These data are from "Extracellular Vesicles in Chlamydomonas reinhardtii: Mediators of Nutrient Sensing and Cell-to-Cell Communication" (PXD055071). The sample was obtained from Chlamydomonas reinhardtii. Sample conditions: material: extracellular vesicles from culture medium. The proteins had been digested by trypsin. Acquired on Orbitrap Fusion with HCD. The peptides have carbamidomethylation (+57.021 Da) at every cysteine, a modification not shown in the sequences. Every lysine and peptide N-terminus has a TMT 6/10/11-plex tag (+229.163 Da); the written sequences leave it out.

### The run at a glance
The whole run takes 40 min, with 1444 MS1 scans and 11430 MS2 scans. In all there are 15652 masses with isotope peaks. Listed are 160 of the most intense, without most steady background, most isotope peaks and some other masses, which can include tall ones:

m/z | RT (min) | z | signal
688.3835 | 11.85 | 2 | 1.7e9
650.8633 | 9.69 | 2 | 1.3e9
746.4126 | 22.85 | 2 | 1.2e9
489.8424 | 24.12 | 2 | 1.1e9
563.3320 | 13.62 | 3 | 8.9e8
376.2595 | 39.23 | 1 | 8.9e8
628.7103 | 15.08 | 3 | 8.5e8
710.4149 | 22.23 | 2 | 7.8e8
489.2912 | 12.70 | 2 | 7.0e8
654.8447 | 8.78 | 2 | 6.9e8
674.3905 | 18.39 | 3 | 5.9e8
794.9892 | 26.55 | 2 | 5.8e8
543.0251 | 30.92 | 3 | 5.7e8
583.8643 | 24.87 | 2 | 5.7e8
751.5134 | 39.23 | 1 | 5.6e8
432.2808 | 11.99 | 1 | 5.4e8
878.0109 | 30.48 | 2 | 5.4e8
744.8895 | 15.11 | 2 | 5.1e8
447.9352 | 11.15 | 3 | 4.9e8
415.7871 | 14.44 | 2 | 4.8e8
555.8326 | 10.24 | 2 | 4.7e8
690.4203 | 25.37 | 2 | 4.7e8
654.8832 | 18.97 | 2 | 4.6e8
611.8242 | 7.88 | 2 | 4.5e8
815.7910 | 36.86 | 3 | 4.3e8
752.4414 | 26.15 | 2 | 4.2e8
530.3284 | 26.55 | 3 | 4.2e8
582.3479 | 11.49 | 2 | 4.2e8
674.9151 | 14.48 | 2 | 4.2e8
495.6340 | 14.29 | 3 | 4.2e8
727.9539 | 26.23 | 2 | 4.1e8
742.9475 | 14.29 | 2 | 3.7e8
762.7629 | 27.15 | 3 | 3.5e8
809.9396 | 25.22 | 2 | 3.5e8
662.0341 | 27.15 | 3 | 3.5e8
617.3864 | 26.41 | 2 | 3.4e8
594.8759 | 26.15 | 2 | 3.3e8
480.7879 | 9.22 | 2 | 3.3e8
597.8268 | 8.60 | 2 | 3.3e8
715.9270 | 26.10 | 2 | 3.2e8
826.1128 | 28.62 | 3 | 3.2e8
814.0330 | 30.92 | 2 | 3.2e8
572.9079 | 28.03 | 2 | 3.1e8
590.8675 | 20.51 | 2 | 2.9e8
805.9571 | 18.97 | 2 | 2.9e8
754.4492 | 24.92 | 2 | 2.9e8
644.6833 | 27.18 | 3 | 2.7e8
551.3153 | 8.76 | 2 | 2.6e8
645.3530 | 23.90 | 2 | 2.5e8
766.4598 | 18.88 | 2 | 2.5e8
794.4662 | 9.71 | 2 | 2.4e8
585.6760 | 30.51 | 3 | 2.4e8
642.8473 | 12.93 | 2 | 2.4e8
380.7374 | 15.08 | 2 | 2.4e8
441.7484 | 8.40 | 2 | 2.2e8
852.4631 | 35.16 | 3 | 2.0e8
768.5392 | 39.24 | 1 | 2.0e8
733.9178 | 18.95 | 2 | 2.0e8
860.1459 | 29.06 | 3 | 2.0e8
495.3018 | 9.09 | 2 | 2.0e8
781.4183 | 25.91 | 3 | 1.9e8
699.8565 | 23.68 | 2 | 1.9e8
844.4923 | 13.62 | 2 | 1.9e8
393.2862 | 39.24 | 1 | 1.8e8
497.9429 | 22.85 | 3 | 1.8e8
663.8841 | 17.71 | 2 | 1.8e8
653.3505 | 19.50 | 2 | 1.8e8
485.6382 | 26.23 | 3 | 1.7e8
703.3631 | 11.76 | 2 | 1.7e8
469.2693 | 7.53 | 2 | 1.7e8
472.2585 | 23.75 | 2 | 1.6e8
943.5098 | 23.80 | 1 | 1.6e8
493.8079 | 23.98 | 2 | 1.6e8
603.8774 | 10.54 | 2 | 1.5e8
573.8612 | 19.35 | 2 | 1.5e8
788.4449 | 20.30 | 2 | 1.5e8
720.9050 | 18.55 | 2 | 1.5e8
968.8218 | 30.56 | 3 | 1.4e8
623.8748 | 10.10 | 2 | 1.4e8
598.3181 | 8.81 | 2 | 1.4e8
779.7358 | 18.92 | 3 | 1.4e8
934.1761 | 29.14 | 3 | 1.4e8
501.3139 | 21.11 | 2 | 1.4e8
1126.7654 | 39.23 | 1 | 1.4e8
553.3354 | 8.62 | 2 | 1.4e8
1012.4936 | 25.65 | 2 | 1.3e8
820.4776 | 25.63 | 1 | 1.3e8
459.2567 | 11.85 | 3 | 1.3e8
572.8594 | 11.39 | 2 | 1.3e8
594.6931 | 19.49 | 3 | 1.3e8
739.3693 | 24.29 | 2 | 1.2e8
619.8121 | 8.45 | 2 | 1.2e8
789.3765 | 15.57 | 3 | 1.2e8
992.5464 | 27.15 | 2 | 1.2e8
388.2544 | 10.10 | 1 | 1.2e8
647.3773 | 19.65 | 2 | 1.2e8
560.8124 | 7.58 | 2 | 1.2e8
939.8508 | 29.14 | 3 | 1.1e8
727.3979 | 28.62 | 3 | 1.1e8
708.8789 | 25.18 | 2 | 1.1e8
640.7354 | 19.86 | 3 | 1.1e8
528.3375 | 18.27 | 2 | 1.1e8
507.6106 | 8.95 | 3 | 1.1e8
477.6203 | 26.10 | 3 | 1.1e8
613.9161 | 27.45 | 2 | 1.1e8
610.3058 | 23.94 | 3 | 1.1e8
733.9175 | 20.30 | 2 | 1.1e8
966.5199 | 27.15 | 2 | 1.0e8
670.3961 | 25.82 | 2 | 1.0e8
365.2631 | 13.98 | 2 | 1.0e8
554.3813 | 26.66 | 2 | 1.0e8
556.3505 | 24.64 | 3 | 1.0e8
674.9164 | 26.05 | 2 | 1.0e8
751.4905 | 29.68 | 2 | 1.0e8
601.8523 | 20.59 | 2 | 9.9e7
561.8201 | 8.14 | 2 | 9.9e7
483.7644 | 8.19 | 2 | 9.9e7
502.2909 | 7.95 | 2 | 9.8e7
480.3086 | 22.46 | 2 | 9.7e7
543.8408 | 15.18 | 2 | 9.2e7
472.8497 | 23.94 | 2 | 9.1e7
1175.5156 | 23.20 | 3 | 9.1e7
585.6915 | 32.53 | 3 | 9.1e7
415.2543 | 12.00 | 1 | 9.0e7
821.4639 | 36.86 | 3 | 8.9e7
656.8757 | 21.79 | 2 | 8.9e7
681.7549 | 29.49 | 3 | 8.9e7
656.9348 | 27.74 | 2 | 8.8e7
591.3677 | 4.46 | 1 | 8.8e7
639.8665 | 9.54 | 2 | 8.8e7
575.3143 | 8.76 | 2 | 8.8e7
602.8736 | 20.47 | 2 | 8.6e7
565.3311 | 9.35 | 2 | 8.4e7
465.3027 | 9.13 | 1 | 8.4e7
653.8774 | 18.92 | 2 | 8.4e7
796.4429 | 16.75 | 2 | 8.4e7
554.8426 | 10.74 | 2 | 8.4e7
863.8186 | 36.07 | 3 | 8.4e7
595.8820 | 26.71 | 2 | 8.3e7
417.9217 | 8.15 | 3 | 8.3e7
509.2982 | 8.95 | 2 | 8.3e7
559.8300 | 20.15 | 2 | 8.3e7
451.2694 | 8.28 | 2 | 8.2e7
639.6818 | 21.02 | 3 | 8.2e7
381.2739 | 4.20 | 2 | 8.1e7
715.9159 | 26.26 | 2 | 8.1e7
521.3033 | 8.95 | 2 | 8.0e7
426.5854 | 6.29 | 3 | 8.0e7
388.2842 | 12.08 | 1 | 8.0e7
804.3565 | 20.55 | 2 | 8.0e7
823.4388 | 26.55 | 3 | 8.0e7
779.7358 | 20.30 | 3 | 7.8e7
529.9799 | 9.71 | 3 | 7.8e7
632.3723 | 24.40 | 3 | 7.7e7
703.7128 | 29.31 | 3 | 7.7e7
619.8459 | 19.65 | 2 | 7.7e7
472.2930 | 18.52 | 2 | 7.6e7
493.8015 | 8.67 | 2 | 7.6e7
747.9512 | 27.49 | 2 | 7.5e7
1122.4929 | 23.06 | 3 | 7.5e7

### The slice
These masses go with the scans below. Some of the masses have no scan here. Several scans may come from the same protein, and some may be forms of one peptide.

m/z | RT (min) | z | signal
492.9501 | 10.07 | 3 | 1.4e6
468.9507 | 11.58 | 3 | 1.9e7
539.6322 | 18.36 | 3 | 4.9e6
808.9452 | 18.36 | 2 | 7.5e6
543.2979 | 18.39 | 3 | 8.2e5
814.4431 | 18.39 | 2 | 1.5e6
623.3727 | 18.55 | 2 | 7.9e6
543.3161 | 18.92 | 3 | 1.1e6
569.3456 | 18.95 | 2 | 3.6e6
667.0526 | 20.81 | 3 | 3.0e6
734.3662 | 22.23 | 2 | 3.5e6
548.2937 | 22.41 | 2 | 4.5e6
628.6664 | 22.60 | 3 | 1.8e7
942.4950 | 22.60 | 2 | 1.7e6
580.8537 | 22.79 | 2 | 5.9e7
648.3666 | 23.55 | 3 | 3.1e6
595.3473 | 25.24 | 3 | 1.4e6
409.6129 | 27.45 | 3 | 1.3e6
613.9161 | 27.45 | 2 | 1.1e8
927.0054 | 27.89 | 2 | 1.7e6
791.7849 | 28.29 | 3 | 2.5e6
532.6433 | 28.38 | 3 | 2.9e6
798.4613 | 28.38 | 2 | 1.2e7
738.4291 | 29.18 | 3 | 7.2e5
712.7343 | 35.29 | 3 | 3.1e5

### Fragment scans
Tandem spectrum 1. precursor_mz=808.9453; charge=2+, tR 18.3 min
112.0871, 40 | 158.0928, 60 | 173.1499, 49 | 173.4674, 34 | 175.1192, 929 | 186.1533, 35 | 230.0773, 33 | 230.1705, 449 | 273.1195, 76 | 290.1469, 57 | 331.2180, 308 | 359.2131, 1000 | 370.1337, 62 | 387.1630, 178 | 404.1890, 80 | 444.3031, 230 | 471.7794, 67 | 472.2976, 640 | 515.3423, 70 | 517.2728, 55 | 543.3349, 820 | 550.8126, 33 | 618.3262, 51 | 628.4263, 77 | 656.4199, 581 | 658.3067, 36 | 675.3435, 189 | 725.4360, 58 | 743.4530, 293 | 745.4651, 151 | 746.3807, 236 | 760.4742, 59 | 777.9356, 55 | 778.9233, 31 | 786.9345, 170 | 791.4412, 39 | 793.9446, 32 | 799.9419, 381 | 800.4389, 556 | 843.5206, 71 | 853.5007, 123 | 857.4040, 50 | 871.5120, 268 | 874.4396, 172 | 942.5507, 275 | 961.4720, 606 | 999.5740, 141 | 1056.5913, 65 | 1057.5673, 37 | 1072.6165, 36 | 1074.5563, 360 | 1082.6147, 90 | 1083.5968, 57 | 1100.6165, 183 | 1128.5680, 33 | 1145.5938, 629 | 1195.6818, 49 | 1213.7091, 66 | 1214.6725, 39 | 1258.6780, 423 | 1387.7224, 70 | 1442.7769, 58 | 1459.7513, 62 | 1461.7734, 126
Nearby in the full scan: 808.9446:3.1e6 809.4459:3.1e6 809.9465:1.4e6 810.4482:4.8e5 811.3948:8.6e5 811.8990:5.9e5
Peak identities:
| m/z | ion |
|---|---|
| 175.1192 | y1 +R |
| 290.1469 | y2 +D |
| 404.1890 | y3 +N |
| 517.2728 | y4 +I |
| 618.3262 | y5 +T |
| 675.3435 | y6 +G |
| 746.3807 | y7 +A |
| 874.4396 | y8 +Q |
| 961.4720 | y9 +S |
| 1074.5563 | y10 +L |
| 1145.5938 | y11 +A |
| 1258.6780 | y12 +I |
| 359.2131 | b1 +E |
| 472.2976 | b2 +I |
| 543.3349 | b3 +A |
| 656.4199 | b4 +L |
| 743.4530 | b5 +S |
| 871.5120 | b6 +Q |
| 942.5507 | b7 +A |
| 999.5740 | b8 +G |
| 1100.6165 | b9 +T |
| 1213.7091 | b10 +I |
| 1442.7769 | b12 +ND |
| 158.0928 | y1-NH3 |
| 273.1195 | y2-NH3 |
| 387.1630 | y3-NH3 |
| 1128.5680 | y11-NH3 |
| 725.4360 | b5-H2O |
| 853.5007 | b6-H2O |
| 1082.6147 | b9-H2O |
| 1083.5968 | b9-NH3 |
| 1195.6818 | b10-H2O |
| 331.2180 | a1 |
| 444.3031 | a2 |
| 515.3423 | a3 |
| 628.4263 | a4 |
| 843.5206 | a6 |
| 1072.6165 | a9 |
| 799.9419 | p-H2O++ |
| 800.4389 | p-NH3++ |
| 230.0773 | ND internal |
| 112.0871 | imm. R-NH3 |
| 230.1705 | cleaved tag |
Match: EIALSQAGTINDR (confidence 0.99)

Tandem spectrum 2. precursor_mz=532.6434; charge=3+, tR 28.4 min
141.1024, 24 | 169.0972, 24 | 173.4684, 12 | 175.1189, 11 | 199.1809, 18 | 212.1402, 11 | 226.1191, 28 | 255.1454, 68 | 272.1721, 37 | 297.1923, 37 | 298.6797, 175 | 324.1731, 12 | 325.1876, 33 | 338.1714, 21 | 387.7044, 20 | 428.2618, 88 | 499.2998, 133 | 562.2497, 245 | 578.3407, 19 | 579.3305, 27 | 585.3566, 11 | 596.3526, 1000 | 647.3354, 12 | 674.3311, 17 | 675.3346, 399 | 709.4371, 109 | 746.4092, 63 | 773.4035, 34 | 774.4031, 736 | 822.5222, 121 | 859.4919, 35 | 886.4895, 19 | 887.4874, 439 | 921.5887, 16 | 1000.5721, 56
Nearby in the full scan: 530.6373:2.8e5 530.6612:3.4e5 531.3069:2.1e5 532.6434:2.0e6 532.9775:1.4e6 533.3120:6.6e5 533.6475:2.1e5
Peak identities:
| m/z | ion |
|---|---|
| 175.1189 | y1 +R |
| 272.1721 | y2 +P |
| 428.2618 | y4 +GV |
| 499.2998 | y5 +A |
| 596.3526 | y6 +P |
| 298.6797 | y6++ |
| 709.4371 | y7 +I |
| 822.5222 | y8 +I |
| 921.5887 | y9 +V |
| 562.2497 | b3 +GCD |
| 675.3346 | b4 +L |
| 774.4031 | b5 +V |
| 887.4874 | b6 +I |
| 1000.5721 | b7 +I |
| 255.1454 | y2-NH3 |
| 579.3305 | y6-NH3 |
| 647.3354 | a4 |
| 746.4092 | a5 |
| 859.4919 | a6 |
| 141.1024 | PA-CO internal |
| 169.0972 | PA internal |
| 226.1191 | PAG internal |
| 325.1876 | PAGV internal |
Match: GCDLVIIPAGVPR (confidence 0.99)

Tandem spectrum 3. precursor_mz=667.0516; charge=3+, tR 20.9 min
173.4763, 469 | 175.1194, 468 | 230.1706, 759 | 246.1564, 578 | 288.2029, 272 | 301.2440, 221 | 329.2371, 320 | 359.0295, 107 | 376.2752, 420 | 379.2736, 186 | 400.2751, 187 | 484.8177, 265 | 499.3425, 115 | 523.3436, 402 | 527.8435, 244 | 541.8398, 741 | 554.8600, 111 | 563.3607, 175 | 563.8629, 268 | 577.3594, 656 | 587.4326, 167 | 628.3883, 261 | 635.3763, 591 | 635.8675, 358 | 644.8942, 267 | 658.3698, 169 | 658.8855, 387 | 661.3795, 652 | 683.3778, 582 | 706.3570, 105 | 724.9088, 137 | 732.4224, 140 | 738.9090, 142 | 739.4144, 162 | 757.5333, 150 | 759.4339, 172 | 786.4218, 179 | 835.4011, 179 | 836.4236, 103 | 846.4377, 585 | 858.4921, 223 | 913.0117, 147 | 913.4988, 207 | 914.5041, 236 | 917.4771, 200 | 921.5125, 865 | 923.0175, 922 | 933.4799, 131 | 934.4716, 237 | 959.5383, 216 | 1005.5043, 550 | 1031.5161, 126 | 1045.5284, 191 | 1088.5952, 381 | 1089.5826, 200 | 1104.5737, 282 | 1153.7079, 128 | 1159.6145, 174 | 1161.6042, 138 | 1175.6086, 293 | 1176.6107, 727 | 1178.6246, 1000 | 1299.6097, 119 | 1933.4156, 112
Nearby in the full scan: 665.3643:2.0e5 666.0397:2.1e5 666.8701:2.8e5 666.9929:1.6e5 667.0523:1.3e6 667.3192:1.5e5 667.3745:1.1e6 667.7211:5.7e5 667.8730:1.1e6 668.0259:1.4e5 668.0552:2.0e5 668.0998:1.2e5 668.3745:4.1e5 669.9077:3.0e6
Peak identities:
| m/z | ion |
|---|---|
| 376.2752 | y1 +K |
| 523.3436 | y2 +F |
| 683.3778 | y3 +C |
| 846.4377 | y4 +Y |
| 917.4771 | y5 +A |
| 1031.5161 | y6 +N |
| 587.4326 | b1 +K |
| 757.5333 | b3 +IG |
| 379.2736 | b3++ |
| 484.8177 | b5++ +PN |
| 541.8398 | b6++ +N |
| 1153.7079 | b7 +A |
| 577.3594 | b7++ |
| 658.8855 | b8++ +Y |
| 738.9090 | b9++ +C |
| 661.3795 | p-NH3+++ |
| 230.1706 | cleaved tag |
| 739.4144 | b9++ 13C |
Match: KIGPNNAYCFK (confidence 0.99)

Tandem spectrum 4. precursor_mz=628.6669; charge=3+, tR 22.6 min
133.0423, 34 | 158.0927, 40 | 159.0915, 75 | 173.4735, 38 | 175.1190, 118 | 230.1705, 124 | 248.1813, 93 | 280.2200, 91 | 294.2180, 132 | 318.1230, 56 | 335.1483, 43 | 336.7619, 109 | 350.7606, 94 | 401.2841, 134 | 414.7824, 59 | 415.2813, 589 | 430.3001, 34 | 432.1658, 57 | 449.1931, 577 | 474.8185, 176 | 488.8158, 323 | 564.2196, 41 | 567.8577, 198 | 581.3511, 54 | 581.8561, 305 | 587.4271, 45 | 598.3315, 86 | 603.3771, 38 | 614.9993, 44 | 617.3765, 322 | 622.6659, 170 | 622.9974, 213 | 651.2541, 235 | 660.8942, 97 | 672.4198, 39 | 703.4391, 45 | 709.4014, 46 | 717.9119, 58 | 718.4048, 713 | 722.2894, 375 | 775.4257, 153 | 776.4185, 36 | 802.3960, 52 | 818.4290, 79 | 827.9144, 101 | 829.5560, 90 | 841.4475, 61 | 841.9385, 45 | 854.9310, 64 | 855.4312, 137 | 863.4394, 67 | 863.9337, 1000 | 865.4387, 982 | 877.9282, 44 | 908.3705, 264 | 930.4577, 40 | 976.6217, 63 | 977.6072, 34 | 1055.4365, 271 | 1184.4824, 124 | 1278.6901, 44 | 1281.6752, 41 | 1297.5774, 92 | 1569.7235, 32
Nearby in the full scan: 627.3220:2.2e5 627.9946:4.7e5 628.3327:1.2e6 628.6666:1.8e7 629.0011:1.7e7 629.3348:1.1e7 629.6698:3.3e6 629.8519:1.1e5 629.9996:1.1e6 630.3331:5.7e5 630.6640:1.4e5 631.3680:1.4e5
Peak identities:
| m/z | ion |
|---|---|
| 175.1190 | y1 +R |
| 335.1483 | y2 +C |
| 449.1931 | y3 +N |
| 564.2196 | y4 +D |
| 651.2541 | y5 +S |
| 722.2894 | y6 +A |
| 908.3705 | y7 +W |
| 1055.4365 | y8 +F |
| 1184.4824 | y9 +E |
| 587.4271 | b1 +K |
| 294.2180 | b1++ |
| 350.7606 | b2++ +I |
| 829.5560 | b3 +E |
| 415.2813 | b3++ |
| 976.6217 | b4 +F |
| 488.8158 | b4++ |
| 581.8561 | b5++ +W |
| 617.3765 | b6++ +A |
| 660.8942 | b7++ +S |
| 718.4048 | b8++ +D |
| 775.4257 | b9++ +N |
| 158.0927 | y1-NH3 |
| 318.1230 | y2-NH3 |
| 432.1658 | y3-NH3 |
| 709.4014 | b8-H2O++ |
| 622.6659 | p-H2O+++ |
| 622.9974 | p-NH3+++ |
| 133.0423 | imm. C(cam) |
| 159.0915 | imm. W |
| 230.1705 | cleaved tag |
Match: KIEFWASDNCR (confidence 0.99)

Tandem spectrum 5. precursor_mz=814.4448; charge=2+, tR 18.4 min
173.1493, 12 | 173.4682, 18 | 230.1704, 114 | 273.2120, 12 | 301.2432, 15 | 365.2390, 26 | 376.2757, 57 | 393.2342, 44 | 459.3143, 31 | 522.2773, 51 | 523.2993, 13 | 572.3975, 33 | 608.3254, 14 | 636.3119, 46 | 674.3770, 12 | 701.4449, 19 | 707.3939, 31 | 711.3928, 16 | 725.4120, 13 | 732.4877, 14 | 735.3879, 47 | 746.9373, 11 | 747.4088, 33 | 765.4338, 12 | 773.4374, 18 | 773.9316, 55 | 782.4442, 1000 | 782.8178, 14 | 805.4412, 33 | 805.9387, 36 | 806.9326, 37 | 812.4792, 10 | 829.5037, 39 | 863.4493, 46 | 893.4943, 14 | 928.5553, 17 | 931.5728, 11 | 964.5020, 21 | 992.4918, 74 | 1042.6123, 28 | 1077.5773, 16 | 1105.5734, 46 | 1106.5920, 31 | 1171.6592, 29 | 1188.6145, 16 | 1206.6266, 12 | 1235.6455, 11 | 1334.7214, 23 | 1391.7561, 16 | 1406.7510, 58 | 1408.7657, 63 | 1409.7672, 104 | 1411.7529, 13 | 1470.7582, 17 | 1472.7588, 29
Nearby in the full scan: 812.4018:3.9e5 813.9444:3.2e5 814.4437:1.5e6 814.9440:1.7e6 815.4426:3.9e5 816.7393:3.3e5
Peak identities:
| m/z | ion |
|---|---|
| 376.2757 | y1 +K |
| 765.4338 | y4 +ELM(ox) |
| 893.4943 | y5 +Q |
| 1106.5920 | y7 +NV |
| 1235.6455 | y8 +E |
| 393.2342 | b1 +Y |
| 522.2773 | b2 +E |
| 636.3119 | b3 +N |
| 735.3879 | b4 +V |
| 863.4493 | b5 +Q |
| 992.4918 | b6 +E |
| 1105.5734 | b7 +L |
| 459.3143 | y2-CH4SO |
| 572.3975 | y3-CH4SO |
| 829.5037 | y5-CH4SO |
| 1042.6123 | y7-CH4SO |
| 1171.6592 | y8-CH4SO |
| 1188.6145 | b8-CH4SO |
| 365.2390 | a1 |
| 608.3254 | a3 |
| 707.3939 | a4 |
| 1077.5773 | a7 |
| 782.4442 | p-CH4SO++ |
| 805.4412 | p-H2O++ |
| 805.9387 | p-NH3++ |
| 230.1704 | cleaved tag |
Match: YENVQELM(ox)K (confidence 0.99)

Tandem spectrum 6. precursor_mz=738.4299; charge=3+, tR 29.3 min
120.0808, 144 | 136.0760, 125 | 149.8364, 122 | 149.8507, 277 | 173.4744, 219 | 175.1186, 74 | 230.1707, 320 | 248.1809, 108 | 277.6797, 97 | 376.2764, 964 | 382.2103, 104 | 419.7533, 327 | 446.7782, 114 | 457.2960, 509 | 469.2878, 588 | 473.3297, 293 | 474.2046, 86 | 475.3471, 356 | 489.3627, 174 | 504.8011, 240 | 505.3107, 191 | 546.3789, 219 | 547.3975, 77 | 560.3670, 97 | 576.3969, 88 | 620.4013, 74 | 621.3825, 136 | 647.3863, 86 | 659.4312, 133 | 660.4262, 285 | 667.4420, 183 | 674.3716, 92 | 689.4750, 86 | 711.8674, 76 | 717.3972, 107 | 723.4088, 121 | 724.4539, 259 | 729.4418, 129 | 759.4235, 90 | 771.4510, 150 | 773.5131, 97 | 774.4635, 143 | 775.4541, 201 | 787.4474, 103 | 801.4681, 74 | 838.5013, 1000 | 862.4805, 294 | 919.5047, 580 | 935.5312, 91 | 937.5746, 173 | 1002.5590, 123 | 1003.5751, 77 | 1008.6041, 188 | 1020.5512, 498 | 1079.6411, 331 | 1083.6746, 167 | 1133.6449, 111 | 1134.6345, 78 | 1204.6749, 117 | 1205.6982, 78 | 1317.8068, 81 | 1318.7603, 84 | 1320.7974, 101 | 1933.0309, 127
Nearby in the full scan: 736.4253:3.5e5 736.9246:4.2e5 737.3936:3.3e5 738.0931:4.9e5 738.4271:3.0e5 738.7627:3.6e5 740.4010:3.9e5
Peak identities: no assignments
Match: unassigned

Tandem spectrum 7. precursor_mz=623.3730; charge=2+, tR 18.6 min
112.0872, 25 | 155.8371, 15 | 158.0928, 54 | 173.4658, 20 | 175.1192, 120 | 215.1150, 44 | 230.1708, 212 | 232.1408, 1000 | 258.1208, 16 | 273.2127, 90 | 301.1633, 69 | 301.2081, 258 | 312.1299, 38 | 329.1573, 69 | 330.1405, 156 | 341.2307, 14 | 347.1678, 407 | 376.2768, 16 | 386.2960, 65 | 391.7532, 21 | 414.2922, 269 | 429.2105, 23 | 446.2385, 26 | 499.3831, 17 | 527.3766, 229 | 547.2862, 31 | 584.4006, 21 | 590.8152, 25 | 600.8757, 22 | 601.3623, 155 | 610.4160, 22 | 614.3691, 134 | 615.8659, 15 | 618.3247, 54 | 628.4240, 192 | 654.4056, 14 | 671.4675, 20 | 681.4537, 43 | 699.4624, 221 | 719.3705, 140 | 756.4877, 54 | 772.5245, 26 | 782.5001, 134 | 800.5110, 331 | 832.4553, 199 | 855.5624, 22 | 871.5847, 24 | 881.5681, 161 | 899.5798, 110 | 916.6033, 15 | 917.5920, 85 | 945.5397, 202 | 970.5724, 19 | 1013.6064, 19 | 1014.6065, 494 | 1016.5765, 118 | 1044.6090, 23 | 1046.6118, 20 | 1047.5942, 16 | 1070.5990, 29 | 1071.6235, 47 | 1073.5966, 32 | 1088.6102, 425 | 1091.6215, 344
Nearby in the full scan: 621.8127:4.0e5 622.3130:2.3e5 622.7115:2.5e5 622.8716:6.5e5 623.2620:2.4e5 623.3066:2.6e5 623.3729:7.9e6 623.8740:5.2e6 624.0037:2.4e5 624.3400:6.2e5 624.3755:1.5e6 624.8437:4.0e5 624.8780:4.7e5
Peak identities:
| m/z | ion |
|---|---|
| 175.1192 | y1 +R |
| 232.1408 | y2 +G |
| 347.1678 | y3 +N(deam) |
| 446.2385 | y4 +V |
| 547.2862 | y5 +T |
| 618.3247 | y6 +A |
| 719.3705 | y7 +T |
| 832.4553 | y8 +L |
| 945.5397 | y9 +I |
| 301.2081 | b1 +A |
| 414.2922 | b2 +I |
| 527.3766 | b3 +L |
| 628.4240 | b4 +T |
| 699.4624 | b5 +A |
| 800.5110 | b6 +T |
| 899.5798 | b7 +V |
| 1014.6065 | b8 +N(deam) |
| 1071.6235 | b9 +G |
| 158.0928 | y1-NH3 |
| 215.1150 | y2-NH3 |
| 329.1573 | y3-H2O |
| 330.1405 | y3-NH3 |
| 429.2105 | y4-NH3 |
| 610.4160 | b4-H2O |
| 681.4537 | b5-H2O |
| 782.5001 | b6-H2O |
| 881.5681 | b7-H2O |
| 273.2127 | a1 |
| 386.2960 | a2 |
| 499.3831 | a3 |
| 671.4675 | a5 |
| 871.5847 | a7 |
| 614.3691 | p-H2O++ |
| 112.0872 | imm. R-NH3 |
| 230.1708 | cleaved tag |
Match: AILTATVN(deam)GR (confidence 0.99)

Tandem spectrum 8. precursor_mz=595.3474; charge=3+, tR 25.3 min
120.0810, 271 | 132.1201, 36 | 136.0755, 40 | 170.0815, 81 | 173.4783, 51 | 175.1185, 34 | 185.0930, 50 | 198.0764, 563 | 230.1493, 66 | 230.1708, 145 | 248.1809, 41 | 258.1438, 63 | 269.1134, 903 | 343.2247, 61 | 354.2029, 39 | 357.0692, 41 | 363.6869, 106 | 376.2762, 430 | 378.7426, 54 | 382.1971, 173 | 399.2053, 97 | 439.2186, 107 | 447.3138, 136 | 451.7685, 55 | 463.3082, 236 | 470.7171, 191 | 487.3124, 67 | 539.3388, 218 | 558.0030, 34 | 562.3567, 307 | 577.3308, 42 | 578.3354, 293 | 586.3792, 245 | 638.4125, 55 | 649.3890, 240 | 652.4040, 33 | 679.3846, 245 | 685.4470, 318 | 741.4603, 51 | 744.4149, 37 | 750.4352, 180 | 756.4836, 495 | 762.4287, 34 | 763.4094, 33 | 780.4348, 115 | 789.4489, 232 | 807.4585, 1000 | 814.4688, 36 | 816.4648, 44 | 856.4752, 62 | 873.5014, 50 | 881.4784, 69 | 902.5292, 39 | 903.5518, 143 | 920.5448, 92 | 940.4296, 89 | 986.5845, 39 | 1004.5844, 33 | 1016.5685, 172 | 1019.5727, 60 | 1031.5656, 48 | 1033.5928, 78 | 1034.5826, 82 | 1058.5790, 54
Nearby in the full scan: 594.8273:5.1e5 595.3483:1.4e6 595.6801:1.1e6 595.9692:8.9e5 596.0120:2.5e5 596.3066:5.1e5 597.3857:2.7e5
Peak identities:
| m/z | ion |
|---|---|
| 376.2762 | y1 +K |
| 463.3082 | y2 +S |
| 578.3354 | y3 +N(deam) |
| 679.3846 | y4 +T |
| 780.4348 | y5 +T |
| 881.4784 | y6 +T |
| 487.3124 | b3 +VGT |
| 586.3792 | b4 +V |
| 685.4470 | b5 +V |
| 756.4836 | b6 +A |
| 903.5518 | b7 +F |
| 762.4287 | y5-H2O |
| 763.4094 | y5-NH3 |
| 986.5845 | b8-H2O |
| 258.1438 | GTV internal |
| 120.0810 | imm. F |
| 230.1708 | cleaved tag |
Match: VGTVVAFTTTN(deam)SK (confidence 0.99)

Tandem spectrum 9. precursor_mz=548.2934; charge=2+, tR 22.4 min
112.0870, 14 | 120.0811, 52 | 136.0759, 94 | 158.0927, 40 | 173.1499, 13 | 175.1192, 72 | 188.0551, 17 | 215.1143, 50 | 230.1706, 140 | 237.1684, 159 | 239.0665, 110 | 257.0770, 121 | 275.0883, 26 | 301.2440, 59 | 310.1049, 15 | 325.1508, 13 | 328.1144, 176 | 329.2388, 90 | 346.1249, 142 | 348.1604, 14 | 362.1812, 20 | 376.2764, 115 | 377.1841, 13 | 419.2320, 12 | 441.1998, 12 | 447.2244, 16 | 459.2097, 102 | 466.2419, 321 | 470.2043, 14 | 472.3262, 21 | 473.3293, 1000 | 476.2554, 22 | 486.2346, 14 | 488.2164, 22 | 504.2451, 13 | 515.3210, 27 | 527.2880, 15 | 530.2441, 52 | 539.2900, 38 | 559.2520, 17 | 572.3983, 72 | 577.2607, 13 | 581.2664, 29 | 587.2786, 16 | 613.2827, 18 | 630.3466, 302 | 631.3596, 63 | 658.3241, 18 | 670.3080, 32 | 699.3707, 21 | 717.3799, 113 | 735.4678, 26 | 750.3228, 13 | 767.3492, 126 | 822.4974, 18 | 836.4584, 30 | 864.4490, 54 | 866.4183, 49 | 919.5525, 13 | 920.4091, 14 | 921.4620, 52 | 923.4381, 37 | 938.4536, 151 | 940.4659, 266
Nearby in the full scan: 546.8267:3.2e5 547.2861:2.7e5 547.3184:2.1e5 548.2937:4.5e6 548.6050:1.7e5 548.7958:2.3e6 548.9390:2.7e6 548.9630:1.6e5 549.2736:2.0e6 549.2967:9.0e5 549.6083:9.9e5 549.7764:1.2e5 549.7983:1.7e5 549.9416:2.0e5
Peak identities:
| m/z | ion |
|---|---|
| 175.1192 | y1 +R |
| 466.2419 | y4 +SFG |
| 581.2664 | y5 +D |
| 767.3492 | y6 +W |
| 329.2388 | b1 +V |
| 515.3210 | b2 +W |
| 630.3466 | b3 +D |
| 717.3799 | b4 +S |
| 864.4490 | b5 +F |
| 921.4620 | b6 +G |
| 158.0927 | y1-NH3 |
| 215.1143 | y2-NH3 |
| 362.1812 | y3-NH3 |
| 750.3228 | y6-NH3 |
| 699.3707 | b4-H2O |
| 301.2440 | a1 |
| 836.4584 | a5 |
| 539.2900 | p-H2O++ |
| 112.0870 | imm. R-NH3 |
| 120.0811 | imm. F |
| 230.1706 | cleaved tag |
Match: VWDSFGR (confidence 0.99)

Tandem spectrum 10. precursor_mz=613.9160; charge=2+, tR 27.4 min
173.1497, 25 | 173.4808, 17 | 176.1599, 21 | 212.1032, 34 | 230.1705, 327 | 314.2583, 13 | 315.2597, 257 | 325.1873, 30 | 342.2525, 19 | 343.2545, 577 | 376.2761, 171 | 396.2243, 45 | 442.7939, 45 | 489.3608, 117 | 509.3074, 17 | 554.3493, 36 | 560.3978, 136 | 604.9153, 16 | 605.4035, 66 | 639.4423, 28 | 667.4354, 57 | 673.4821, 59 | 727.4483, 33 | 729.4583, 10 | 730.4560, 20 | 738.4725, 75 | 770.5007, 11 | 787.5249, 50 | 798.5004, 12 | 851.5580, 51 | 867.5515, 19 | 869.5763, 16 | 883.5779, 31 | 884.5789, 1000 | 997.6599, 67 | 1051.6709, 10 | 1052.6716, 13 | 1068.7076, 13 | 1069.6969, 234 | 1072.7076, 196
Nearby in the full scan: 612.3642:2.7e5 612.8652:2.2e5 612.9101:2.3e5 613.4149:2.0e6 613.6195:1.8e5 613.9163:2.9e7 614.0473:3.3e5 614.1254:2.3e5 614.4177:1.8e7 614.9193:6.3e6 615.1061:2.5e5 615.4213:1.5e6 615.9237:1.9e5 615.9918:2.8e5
Peak identities:
| m/z | ion |
|---|---|
| 376.2761 | y1 +K |
| 489.3608 | y2 +I |
| 560.3978 | y3 +A |
| 673.4821 | y4 +L |
| 787.5249 | y5 +N |
| 884.5789 | y6 +P |
| 442.7939 | y6++ |
| 343.2545 | b1 +L |
| 554.3493 | b3 +PN |
| 667.4354 | b4 +L |
| 738.4725 | b5 +A |
| 851.5580 | b6 +I |
| 770.5007 | y5-NH3 |
| 867.5515 | y6-NH3 |
| 315.2597 | a1 |
| 639.4423 | a4 |
| 604.9153 | p-H2O++ |
| 605.4035 | p-NH3++ |
| 212.1032 | PN internal |
| 325.1873 | PNL internal |
| 396.2243 | PNLA internal |
| 509.3074 | PNLAI internal |
| 230.1705 | cleaved tag |
Match: LPNLAIK (confidence 0.99)

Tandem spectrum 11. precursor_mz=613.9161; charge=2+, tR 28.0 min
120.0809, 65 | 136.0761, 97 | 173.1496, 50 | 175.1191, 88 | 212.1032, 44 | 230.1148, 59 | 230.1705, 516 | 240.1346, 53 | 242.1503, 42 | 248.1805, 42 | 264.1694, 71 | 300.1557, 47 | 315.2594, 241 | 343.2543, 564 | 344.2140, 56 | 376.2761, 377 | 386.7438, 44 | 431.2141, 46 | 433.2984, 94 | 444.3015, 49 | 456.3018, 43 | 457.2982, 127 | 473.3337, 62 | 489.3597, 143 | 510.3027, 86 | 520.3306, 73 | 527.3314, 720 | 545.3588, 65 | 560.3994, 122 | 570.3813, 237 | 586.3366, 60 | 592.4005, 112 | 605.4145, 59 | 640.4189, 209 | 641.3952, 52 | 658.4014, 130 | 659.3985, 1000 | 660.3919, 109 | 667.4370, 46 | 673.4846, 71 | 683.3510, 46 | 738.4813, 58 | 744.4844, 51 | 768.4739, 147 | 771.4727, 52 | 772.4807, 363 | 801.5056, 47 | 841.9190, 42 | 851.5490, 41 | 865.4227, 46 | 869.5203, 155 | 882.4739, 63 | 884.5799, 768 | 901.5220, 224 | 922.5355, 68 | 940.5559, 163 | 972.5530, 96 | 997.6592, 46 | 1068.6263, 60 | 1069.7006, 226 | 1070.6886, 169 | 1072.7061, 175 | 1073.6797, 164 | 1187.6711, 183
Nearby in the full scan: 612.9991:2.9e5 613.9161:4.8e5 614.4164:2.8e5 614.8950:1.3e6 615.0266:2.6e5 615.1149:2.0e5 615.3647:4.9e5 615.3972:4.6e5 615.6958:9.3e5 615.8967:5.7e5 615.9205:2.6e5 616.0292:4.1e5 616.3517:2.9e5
Same precursor as scan 10. The peaks in common include that scan's b4, b5, b6, y1, y2, y3, y4 and y6.
Peak identities:
| m/z | ion |
|---|---|
| 376.2761 | y1 +K |
| 489.3597 | y2 +I |
| 560.3994 | y3 +A |
| 673.4846 | y4 +L |
| 884.5799 | y6 +PN |
| 343.2543 | b1 +L |
| 667.4370 | b4 +PNL |
| 738.4813 | b5 +A |
| 851.5490 | b6 +I |
| 315.2594 | a1 |
| 230.1705 | cleaved tag |
Match: LPNLAIK (confidence 0.95)

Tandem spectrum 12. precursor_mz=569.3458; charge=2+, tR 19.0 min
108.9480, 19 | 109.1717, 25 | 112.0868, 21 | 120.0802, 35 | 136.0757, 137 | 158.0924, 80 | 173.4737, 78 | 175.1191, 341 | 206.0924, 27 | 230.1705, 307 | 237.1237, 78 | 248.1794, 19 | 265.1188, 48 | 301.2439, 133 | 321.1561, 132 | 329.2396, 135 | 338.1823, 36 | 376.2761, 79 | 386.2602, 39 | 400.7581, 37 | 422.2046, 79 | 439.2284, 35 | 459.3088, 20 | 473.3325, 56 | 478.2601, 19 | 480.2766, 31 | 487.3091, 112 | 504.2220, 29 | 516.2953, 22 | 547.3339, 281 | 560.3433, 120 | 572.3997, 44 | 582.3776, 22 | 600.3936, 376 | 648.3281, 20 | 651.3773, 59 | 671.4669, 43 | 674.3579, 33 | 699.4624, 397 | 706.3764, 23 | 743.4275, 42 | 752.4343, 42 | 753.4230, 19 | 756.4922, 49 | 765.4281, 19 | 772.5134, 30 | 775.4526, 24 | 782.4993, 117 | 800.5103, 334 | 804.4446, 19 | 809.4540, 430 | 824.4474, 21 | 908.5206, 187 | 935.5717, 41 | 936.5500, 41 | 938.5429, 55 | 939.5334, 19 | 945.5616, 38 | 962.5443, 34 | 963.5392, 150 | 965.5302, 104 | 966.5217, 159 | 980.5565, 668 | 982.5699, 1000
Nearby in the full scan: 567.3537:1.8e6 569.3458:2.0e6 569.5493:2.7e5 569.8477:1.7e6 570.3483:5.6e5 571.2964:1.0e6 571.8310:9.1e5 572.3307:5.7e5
Peak identities:
| m/z | ion |
|---|---|
| 175.1191 | y1 +R |
| 338.1823 | y2 +Y |
| 439.2284 | y3 +T |
| 752.4343 | y6 +TLV |
| 809.4540 | y7 +G |
| 329.2396 | b1 +V |
| 386.2602 | b2 +G |
| 487.3091 | b3 +T |
| 600.3936 | b4 +L |
| 699.4624 | b5 +V |
| 800.5103 | b6 +T |
| 158.0924 | y1-NH3 |
| 321.1561 | y2-NH3 |
| 422.2046 | y3-NH3 |
| 582.3776 | b4-H2O |
| 782.4993 | b6-H2O |
| 945.5616 | b7-H2O |
| 301.2439 | a1 |
| 572.3997 | a4 |
| 671.4669 | a5 |
| 772.5134 | a6 |
| 560.3433 | p-H2O++ |
| 237.1237 | TY-CO internal |
| 265.1188 | TY internal |
| 112.0868 | imm. R-NH3 |
| 136.0757 | imm. Y |
| 230.1705 | cleaved tag |
Match: VGTLVTYR (confidence 0.99)

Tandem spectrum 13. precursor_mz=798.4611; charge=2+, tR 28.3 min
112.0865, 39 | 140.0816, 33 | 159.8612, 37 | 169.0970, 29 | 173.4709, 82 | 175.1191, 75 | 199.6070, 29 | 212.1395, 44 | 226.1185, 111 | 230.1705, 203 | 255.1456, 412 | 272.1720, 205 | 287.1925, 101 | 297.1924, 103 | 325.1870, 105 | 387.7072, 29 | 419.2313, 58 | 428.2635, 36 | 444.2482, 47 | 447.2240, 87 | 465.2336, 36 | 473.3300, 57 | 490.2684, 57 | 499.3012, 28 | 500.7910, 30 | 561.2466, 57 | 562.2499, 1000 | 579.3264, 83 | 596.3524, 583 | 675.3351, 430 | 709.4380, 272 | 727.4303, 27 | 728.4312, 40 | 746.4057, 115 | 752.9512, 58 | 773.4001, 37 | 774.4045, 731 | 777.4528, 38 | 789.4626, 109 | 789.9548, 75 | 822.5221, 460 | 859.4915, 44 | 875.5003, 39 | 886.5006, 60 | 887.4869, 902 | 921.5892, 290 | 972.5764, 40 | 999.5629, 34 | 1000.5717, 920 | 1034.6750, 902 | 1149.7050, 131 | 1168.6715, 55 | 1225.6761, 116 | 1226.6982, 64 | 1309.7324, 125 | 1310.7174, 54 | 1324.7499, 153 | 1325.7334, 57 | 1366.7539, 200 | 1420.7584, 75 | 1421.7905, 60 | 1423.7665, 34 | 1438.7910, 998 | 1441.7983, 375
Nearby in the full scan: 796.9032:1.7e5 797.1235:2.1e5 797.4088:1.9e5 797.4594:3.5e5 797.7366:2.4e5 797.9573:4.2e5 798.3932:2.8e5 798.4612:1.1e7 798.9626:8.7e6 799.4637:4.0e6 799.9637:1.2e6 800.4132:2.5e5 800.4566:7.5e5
The same neutral mass as scan 2, in a different charge state and at about the same time. The peaks in common include that scan's y1, y2, y4, y5, y6, y7, y8 and y9.
Peak identities:
| m/z | ion |
|---|---|
| 175.1191 | y1 +R |
| 272.1720 | y2 +P |
| 428.2635 | y4 +GV |
| 499.3012 | y5 +A |
| 596.3524 | y6 +P |
| 709.4380 | y7 +I |
| 822.5221 | y8 +I |
| 921.5892 | y9 +V |
| 1034.6750 | y10 +L |
| 1149.7050 | y11 +D |
| 1309.7324 | y12 +C |
| 287.1925 | b1 +G |
| 447.2240 | b2 +C |
| 562.2499 | b3 +D |
| 675.3351 | b4 +L |
| 774.4045 | b5 +V |
| 887.4869 | b6 +I |
| 1000.5717 | b7 +I |
| 1168.6715 | b9 +PA |
| 1225.6761 | b10 +G |
| 1324.7499 | b11 +V |
| 255.1456 | y2-NH3 |
| 579.3264 | y6-NH3 |
| 419.2313 | a2 |
| 746.4057 | a5 |
| 859.4915 | a6 |
| 972.5764 | a7 |
| 789.4626 | p-H2O++ |
| 789.9548 | p-NH3++ |
| 169.0970 | PA internal |
| 226.1185 | PAG internal |
| 325.1870 | PAGV internal |
| 112.0865 | imm. R-NH3 |
| 230.1705 | cleaved tag |
Match: GCDLVIIPAGVPR (confidence 0.99)

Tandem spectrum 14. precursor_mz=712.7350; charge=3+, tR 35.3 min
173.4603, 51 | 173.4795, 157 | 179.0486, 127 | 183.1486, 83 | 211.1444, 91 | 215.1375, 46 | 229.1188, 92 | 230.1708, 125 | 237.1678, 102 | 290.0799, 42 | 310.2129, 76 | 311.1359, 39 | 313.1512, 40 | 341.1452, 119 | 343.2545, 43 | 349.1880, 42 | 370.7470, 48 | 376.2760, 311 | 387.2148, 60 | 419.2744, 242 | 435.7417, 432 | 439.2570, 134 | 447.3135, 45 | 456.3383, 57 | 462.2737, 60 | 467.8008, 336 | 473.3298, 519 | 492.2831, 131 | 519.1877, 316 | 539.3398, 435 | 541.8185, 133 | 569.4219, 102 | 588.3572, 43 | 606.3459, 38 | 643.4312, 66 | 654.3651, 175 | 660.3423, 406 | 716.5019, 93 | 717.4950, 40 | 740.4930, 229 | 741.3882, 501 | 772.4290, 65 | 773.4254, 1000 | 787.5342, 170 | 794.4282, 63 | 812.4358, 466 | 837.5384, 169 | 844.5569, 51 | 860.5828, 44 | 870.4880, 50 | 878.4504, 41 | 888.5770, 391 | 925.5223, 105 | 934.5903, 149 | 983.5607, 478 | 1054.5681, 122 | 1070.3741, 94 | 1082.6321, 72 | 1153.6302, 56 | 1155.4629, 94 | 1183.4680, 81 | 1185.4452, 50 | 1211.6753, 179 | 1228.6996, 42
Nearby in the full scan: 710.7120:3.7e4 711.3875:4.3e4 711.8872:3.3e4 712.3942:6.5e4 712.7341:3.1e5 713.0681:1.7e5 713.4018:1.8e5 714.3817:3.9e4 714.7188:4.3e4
Peak identities:
| m/z | ion |
|---|---|
| 376.2760 | y1 +K |
| 539.3398 | y2 +Y |
| 654.3651 | y3 +D |
| 812.4358 | y5 +AS |
| 925.5223 | y6 +I |
| 1054.5681 | y7 +E |
| 1153.6302 | y8 +V |
| 660.3423 | b4 |
| 773.4254 | b5 +I |
| 870.4880 | b6 +P |
| 983.5607 | b7 +I |
| 1082.6321 | b8 +V |
| 1211.6753 | b9 +E |
| 794.4282 | y5-H2O |
| 183.1486 | IP-CO internal |
| 211.1444 | IP internal |
| 229.1188 | DI internal |
| 310.2129 | PIV internal |
| 439.2570 | DIPI internal |
| 230.1708 | cleaved tag |
Match: DTVDIPIVEIASDYK (confidence 0.99)

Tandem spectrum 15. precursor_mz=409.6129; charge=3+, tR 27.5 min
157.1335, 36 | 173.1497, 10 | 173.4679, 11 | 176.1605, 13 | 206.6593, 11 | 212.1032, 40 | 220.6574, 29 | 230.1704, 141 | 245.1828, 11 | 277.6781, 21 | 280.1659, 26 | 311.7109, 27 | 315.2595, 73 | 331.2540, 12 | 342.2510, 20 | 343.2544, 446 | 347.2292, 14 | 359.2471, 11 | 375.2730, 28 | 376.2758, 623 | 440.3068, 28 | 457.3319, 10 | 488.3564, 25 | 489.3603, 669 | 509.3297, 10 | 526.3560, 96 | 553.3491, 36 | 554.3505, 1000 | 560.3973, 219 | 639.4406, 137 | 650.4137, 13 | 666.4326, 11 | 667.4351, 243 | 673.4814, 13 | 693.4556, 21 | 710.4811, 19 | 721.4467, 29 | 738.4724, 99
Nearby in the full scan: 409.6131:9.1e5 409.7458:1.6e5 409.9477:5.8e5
Same neutral mass as scan 10, in a different charge state and at about the same time. Shared peaks include scan 10's b1, b3, b4, b5, y1, y2, y3 and y4.
Peak identities:
| m/z | ion |
|---|---|
| 376.2758 | y1 +K |
| 489.3603 | y2 +I |
| 245.1828 | y2++ |
| 560.3973 | y3 +A |
| 673.4814 | y4 +L |
| 343.2544 | b1 +L |
| 440.3068 | b2 +P |
| 554.3505 | b3 +N |
| 667.4351 | b4 +L |
| 738.4724 | b5 +A |
| 359.2471 | y1-NH3 |
| 650.4137 | b4-NH3 |
| 721.4467 | b5-NH3 |
| 315.2595 | a1 |
| 526.3560 | a3 |
| 639.4406 | a4 |
| 710.4811 | a5 |
| 212.1032 | PN internal |
| 230.1704 | cleaved tag |
Match: LPNLAIK (confidence 0.99)

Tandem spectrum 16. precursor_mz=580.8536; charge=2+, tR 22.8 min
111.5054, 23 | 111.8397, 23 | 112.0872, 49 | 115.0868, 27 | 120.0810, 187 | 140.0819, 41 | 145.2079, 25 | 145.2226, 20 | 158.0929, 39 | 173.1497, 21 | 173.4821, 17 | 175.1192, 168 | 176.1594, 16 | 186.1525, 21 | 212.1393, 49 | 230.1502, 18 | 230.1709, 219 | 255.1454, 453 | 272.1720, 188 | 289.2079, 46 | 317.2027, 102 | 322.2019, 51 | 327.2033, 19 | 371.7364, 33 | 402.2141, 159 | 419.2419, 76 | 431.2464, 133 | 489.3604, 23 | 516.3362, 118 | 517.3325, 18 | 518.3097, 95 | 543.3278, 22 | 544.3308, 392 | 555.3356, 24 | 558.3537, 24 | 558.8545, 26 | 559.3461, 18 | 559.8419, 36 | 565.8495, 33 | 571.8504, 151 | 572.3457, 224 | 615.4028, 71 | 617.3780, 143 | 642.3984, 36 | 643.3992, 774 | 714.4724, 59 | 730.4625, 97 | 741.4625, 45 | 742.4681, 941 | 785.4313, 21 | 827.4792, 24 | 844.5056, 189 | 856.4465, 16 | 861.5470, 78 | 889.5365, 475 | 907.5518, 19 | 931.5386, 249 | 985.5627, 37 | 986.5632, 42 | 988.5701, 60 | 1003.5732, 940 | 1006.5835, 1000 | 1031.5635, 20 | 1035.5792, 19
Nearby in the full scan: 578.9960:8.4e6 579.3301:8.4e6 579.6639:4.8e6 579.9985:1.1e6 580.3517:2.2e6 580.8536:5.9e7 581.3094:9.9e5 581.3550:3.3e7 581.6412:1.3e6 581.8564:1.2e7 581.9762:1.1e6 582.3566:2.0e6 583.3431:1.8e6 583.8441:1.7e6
Peak identities:
| m/z | ion |
|---|---|
| 175.1192 | y1 +R |
| 272.1720 | y2 +P |
| 419.2419 | y3 +F |
| 518.3097 | y4 +V |
| 617.3780 | y5 +V |
| 730.4625 | y6 +L |
| 844.5056 | y7 +N |
| 317.2027 | b1 +S |
| 431.2464 | b2 +N |
| 544.3308 | b3 +L |
| 643.3992 | b4 +V |
| 742.4681 | b5 +V |
| 889.5365 | b6 +F |
| 158.0929 | y1-NH3 |
| 255.1454 | y2-NH3 |
| 402.2141 | y3-NH3 |
| 827.4792 | y7-NH3 |
| 289.2079 | a1 |
| 516.3362 | a3 |
| 615.4028 | a4 |
| 714.4724 | a5 |
| 861.5470 | a6 |
| 571.8504 | p-H2O++ |
| 572.3457 | p-NH3++ |
| 327.2033 | NLV internal |
| 112.0872 | imm. R-NH3 |
| 120.0810 | imm. F |
| 230.1709 | cleaved tag |
Match: SNLVVFPR (confidence 0.99)

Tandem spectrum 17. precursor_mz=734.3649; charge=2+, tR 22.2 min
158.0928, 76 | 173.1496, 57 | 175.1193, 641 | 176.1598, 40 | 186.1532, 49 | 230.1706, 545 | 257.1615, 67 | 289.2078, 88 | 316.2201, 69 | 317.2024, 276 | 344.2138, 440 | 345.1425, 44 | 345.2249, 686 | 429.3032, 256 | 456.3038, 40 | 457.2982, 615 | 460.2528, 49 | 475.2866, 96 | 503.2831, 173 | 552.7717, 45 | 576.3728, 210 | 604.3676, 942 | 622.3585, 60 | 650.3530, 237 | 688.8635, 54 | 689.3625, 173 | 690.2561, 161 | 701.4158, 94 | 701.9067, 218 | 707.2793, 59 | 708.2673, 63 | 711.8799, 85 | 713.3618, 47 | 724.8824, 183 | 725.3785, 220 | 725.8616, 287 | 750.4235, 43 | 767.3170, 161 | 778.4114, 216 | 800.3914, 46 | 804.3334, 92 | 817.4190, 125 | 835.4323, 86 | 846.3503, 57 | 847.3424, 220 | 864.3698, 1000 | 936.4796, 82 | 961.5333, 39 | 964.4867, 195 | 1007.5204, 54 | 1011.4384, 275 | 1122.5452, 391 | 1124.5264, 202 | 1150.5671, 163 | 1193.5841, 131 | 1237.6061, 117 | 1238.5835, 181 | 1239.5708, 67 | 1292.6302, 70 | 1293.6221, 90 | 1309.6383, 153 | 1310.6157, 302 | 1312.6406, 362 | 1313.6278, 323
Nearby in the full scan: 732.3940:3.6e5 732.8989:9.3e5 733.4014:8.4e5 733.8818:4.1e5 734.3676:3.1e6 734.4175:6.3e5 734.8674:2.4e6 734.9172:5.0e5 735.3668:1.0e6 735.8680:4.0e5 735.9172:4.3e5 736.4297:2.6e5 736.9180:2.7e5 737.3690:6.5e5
Peak identities:
| m/z | ion |
|---|---|
| 175.1193 | y1 +R |
| 767.3170 | y6 |
| 864.3698 | y7 +P |
| 1011.4384 | y8 +F |
| 1124.5264 | y9 +L |
| 344.2138 | b1 +N |
| 457.2982 | b2 +L |
| 604.3676 | b3 +F |
| 701.4158 | b4 +P |
| 961.5333 | b6 +PY |
| 1293.6221 | b9 +GCD |
| 158.0928 | y1-NH3 |
| 847.3424 | y7-NH3 |
| 316.2201 | a1 |
| 429.3032 | a2 |
| 576.3728 | a3 |
| 725.8616 | p-NH3++ |
| 690.2561 | PPYGCD internal |
| 230.1706 | cleaved tag |
Match: NLFPPYGCDR (confidence 0.99)

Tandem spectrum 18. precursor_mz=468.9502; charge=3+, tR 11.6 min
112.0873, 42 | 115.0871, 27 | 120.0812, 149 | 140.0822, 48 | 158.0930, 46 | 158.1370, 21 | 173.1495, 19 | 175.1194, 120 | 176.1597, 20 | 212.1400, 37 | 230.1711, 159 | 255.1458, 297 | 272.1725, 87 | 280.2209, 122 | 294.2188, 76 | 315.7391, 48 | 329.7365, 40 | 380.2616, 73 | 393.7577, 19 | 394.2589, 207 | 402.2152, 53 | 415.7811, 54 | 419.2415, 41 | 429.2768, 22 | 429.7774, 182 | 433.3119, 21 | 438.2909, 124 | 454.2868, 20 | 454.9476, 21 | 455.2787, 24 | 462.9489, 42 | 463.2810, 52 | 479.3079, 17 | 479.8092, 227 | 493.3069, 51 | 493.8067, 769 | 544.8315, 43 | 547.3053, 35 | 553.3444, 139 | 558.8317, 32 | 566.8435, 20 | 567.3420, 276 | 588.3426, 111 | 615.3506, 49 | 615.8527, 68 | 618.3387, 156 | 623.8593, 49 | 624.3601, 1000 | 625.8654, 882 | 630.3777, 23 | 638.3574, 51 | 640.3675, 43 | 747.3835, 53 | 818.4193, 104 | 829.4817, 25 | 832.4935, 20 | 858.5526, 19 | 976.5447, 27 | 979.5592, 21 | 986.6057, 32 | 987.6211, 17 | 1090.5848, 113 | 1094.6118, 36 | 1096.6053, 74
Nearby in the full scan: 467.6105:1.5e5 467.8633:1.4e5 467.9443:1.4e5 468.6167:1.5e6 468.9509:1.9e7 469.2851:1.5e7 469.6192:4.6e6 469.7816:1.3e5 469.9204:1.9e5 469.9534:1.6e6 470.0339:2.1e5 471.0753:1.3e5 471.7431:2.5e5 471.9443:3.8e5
Peak identities:
| m/z | ion |
|---|---|
| 175.1194 | y1 +R |
| 272.1725 | y2 +P |
| 419.2415 | y3 +F |
| 547.3053 | y4 +Q |
| 618.3387 | y5 +A |
| 747.3835 | y6 +E |
| 818.4193 | y7 +A |
| 294.2188 | b1++ +K |
| 329.7365 | b2++ +A |
| 394.2589 | b3++ +E |
| 858.5526 | b4 +A |
| 429.7774 | b4++ |
| 986.6057 | b5 +Q |
| 493.8067 | b5++ |
| 567.3420 | b6++ +F |
| 158.0930 | y1-NH3 |
| 255.1458 | y2-NH3 |
| 402.2152 | y3-NH3 |
| 558.8317 | b6-NH3++ |
| 462.9489 | p-H2O+++ |
| 463.2810 | p-NH3+++ |
| 112.0873 | imm. R-NH3 |
| 120.0812 | imm. F |
| 230.1711 | cleaved tag |
Match: KAEAQFPR (confidence 0.99)

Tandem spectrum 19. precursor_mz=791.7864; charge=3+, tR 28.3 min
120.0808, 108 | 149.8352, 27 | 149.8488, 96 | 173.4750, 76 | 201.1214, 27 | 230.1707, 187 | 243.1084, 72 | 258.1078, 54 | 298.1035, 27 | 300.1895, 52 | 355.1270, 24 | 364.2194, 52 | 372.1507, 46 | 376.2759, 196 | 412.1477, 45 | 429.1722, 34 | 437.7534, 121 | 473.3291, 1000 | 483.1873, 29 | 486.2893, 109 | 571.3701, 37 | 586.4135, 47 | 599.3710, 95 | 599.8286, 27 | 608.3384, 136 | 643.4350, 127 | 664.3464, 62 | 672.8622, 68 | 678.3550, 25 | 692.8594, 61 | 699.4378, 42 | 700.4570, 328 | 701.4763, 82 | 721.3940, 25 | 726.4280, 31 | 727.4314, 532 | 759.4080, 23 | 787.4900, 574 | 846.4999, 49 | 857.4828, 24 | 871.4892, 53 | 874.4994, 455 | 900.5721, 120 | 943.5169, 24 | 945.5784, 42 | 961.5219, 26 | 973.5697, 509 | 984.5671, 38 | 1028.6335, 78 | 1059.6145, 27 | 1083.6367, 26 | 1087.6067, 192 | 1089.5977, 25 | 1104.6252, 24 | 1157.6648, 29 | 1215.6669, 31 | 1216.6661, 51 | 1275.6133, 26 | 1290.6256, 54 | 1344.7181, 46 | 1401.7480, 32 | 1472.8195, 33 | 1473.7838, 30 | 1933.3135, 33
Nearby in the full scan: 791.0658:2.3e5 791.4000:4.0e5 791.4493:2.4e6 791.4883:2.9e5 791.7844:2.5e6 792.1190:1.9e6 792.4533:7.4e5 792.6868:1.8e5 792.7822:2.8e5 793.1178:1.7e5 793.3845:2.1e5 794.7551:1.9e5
Peak identities:
| m/z | ion |
|---|---|
| 376.2759 | y1 +K |
| 473.3291 | y2 +P |
| 586.4135 | y3 +L |
| 643.4350 | y4 +G |
| 700.4570 | y5 +G |
| 787.4900 | y6 +S |
| 900.5721 | y7 +I |
| 1028.6335 | y9 +GA |
| 1157.6648 | y10 +E |
| 486.2893 | b3 +AAN |
| 599.3710 | b4 +L |
| 727.4314 | b5 +Q |
| 874.4994 | b6 +F |
| 973.5697 | b7 +V |
| 1087.6067 | b8 +N |
| 1215.6669 | b9 +Q |
| 1344.7181 | b10 +E |
| 1401.7480 | b11 +G |
| 699.4378 | a5 |
| 846.4999 | a6 |
| 945.5784 | a7 |
| 1059.6145 | a8 |
| 243.1084 | NQ internal |
| 258.1078 | QE internal |
| 372.1507 | NQE internal |
| 429.1722 | NQEG internal |
| 120.0808 | imm. F |
| 230.1707 | cleaved tag |
| 1216.6661 | b9 13C |
Match: AANLQFVNQEGAISGGLPK selected as M+1 (confidence 0.99)

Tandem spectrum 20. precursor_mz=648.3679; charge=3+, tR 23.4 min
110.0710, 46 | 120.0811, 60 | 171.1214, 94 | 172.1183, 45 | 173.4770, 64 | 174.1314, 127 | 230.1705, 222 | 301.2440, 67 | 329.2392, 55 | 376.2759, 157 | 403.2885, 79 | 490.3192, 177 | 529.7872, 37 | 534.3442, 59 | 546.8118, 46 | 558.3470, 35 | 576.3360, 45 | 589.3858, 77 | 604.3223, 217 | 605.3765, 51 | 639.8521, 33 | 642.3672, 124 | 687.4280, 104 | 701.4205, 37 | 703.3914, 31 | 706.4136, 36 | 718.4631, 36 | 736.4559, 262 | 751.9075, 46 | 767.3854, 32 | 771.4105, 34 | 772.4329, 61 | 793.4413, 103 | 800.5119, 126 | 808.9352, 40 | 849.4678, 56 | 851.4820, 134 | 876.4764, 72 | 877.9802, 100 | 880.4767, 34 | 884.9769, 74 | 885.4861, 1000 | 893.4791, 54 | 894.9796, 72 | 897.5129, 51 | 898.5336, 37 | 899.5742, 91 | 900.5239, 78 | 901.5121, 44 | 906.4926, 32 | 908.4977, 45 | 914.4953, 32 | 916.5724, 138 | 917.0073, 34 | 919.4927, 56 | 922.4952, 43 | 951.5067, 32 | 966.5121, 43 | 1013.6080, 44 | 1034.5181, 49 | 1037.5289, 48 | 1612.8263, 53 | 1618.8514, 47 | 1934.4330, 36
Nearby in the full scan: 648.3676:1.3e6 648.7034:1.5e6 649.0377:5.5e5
Peak identities:
| m/z | ion |
|---|---|
| 376.2759 | y1 +K |
| 706.4136 | y4 +CAV |
| 793.4413 | y5 +S |
| 701.4205 | b4 |
| 900.5239 | b6 +QA |
| 1013.6080 | b7 +I |
| 642.3672 | p-H2O+++ |
| 110.0710 | imm. H |
| 230.1705 | cleaved tag |
Match: QMLVQAIHSCAVK (confidence 0.60)

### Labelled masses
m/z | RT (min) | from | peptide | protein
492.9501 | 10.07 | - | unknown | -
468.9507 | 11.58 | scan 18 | KAEAQFPR | 60S ribosomal protein L13 (A8IUV7)
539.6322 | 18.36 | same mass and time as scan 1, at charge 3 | EIALSQAGTINDR | Intraflagellar transport protein 80 (A5Z0S9)
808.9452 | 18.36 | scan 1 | EIALSQAGTINDR | Intraflagellar transport protein 80 (A5Z0S9)
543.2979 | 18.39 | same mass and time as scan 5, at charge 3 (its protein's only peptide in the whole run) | YENVQELM(ox)K | Uncharacterized protein (A0A2K3CQJ3) (rests on one peptide)
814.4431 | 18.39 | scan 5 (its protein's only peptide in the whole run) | YENVQELM(ox)K | Uncharacterized protein (A0A2K3CQJ3) (rests on one peptide)
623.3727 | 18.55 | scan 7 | AILTATVN(deam)GR | Pherophorin domain-containing protein (A0A2K3CNM5)
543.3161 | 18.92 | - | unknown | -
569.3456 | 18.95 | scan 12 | VGTLVTYR | Centromere protein J C-terminal domain-containing protein (A0A2K3DR82)
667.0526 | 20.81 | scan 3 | KIGPNNAYCFK | Pherophorin domain-containing protein (A0A2K3CNM5)
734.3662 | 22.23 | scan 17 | NLFPPYGCDR | Pherophorin domain-containing protein (A0A2K3CNM5)
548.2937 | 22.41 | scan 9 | VWDSFGR | Intraflagellar transport protein 80 (A5Z0S9)
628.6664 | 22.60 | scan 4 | KIEFWASDNCR | Pherophorin domain-containing protein (A0A2K3CNM5)
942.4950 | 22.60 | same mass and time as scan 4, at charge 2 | KIEFWASDNCR | Pherophorin domain-containing protein (A0A2K3CNM5)
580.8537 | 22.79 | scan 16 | SNLVVFPR | 60S ribosomal protein L13 (A8IUV7)
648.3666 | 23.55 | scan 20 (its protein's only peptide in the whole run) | QMLVQAIHSCAVK (uncertain) | Coatomer subunit beta (A0A2K3DTG4), if the peptide is right (rests on one peptide)
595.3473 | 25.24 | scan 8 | VGTVVAFTTTN(deam)SK | Centromere protein J C-terminal domain-containing protein (A0A2K3DR82)
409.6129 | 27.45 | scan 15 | LPNLAIK | Pherophorin domain-containing protein (A0A2K3CNM5)
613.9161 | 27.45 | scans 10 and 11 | LPNLAIK | Pherophorin domain-containing protein (A0A2K3CNM5)
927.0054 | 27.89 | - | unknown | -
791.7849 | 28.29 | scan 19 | AANLQFVNQEGAISGGLPK selected as M+1 | Centromere protein J C-terminal domain-containing protein (A0A2K3DR82)
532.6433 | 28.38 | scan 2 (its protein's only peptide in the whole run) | GCDLVIIPAGVPR | Malate dehydrogenase, mitochondrial (Q42686) (rests on one peptide)
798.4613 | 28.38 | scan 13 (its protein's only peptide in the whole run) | GCDLVIIPAGVPR | Malate dehydrogenase, mitochondrial (Q42686) (rests on one peptide)
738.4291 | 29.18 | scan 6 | unknown | -
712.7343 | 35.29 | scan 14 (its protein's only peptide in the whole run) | DTVDIPIVEIASDYK | Uncharacterized protein (A0A2K3CTA4) (rests on one peptide)

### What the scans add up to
- Scans 1 and 9: 2 peptides of Intraflagellar transport protein 80 (CHLRE_03g204150v5, A5Z0S9). These scans cover residues 212-218 and 464-476 of its 765 residues.
- Scans 3, 4, 7, 10, 11, 15 and 17: 5 peptides of Pherophorin domain-containing protein (CHLRE_17g696700v5, A0A2K3CNM5). These scans cover residues 36-45, 101-110, 258-268, 288-298 and 326-332 of its 391 residues.
- Scans 8, 12 and 19: 3 peptides of Centromere protein J C-terminal domain-containing protein (CHLRE_06g303200v5, A0A2K3DR82). These scans cover residues 169-176, 2421-2433 and 2502-2520 of its 2574 residues.
- Scans 16 and 18: 2 peptides of 60S ribosomal protein L13 (CHLRE_14g630100v5, A8IUV7). These scans cover residues 41-48 and 121-128 of its 218 residues.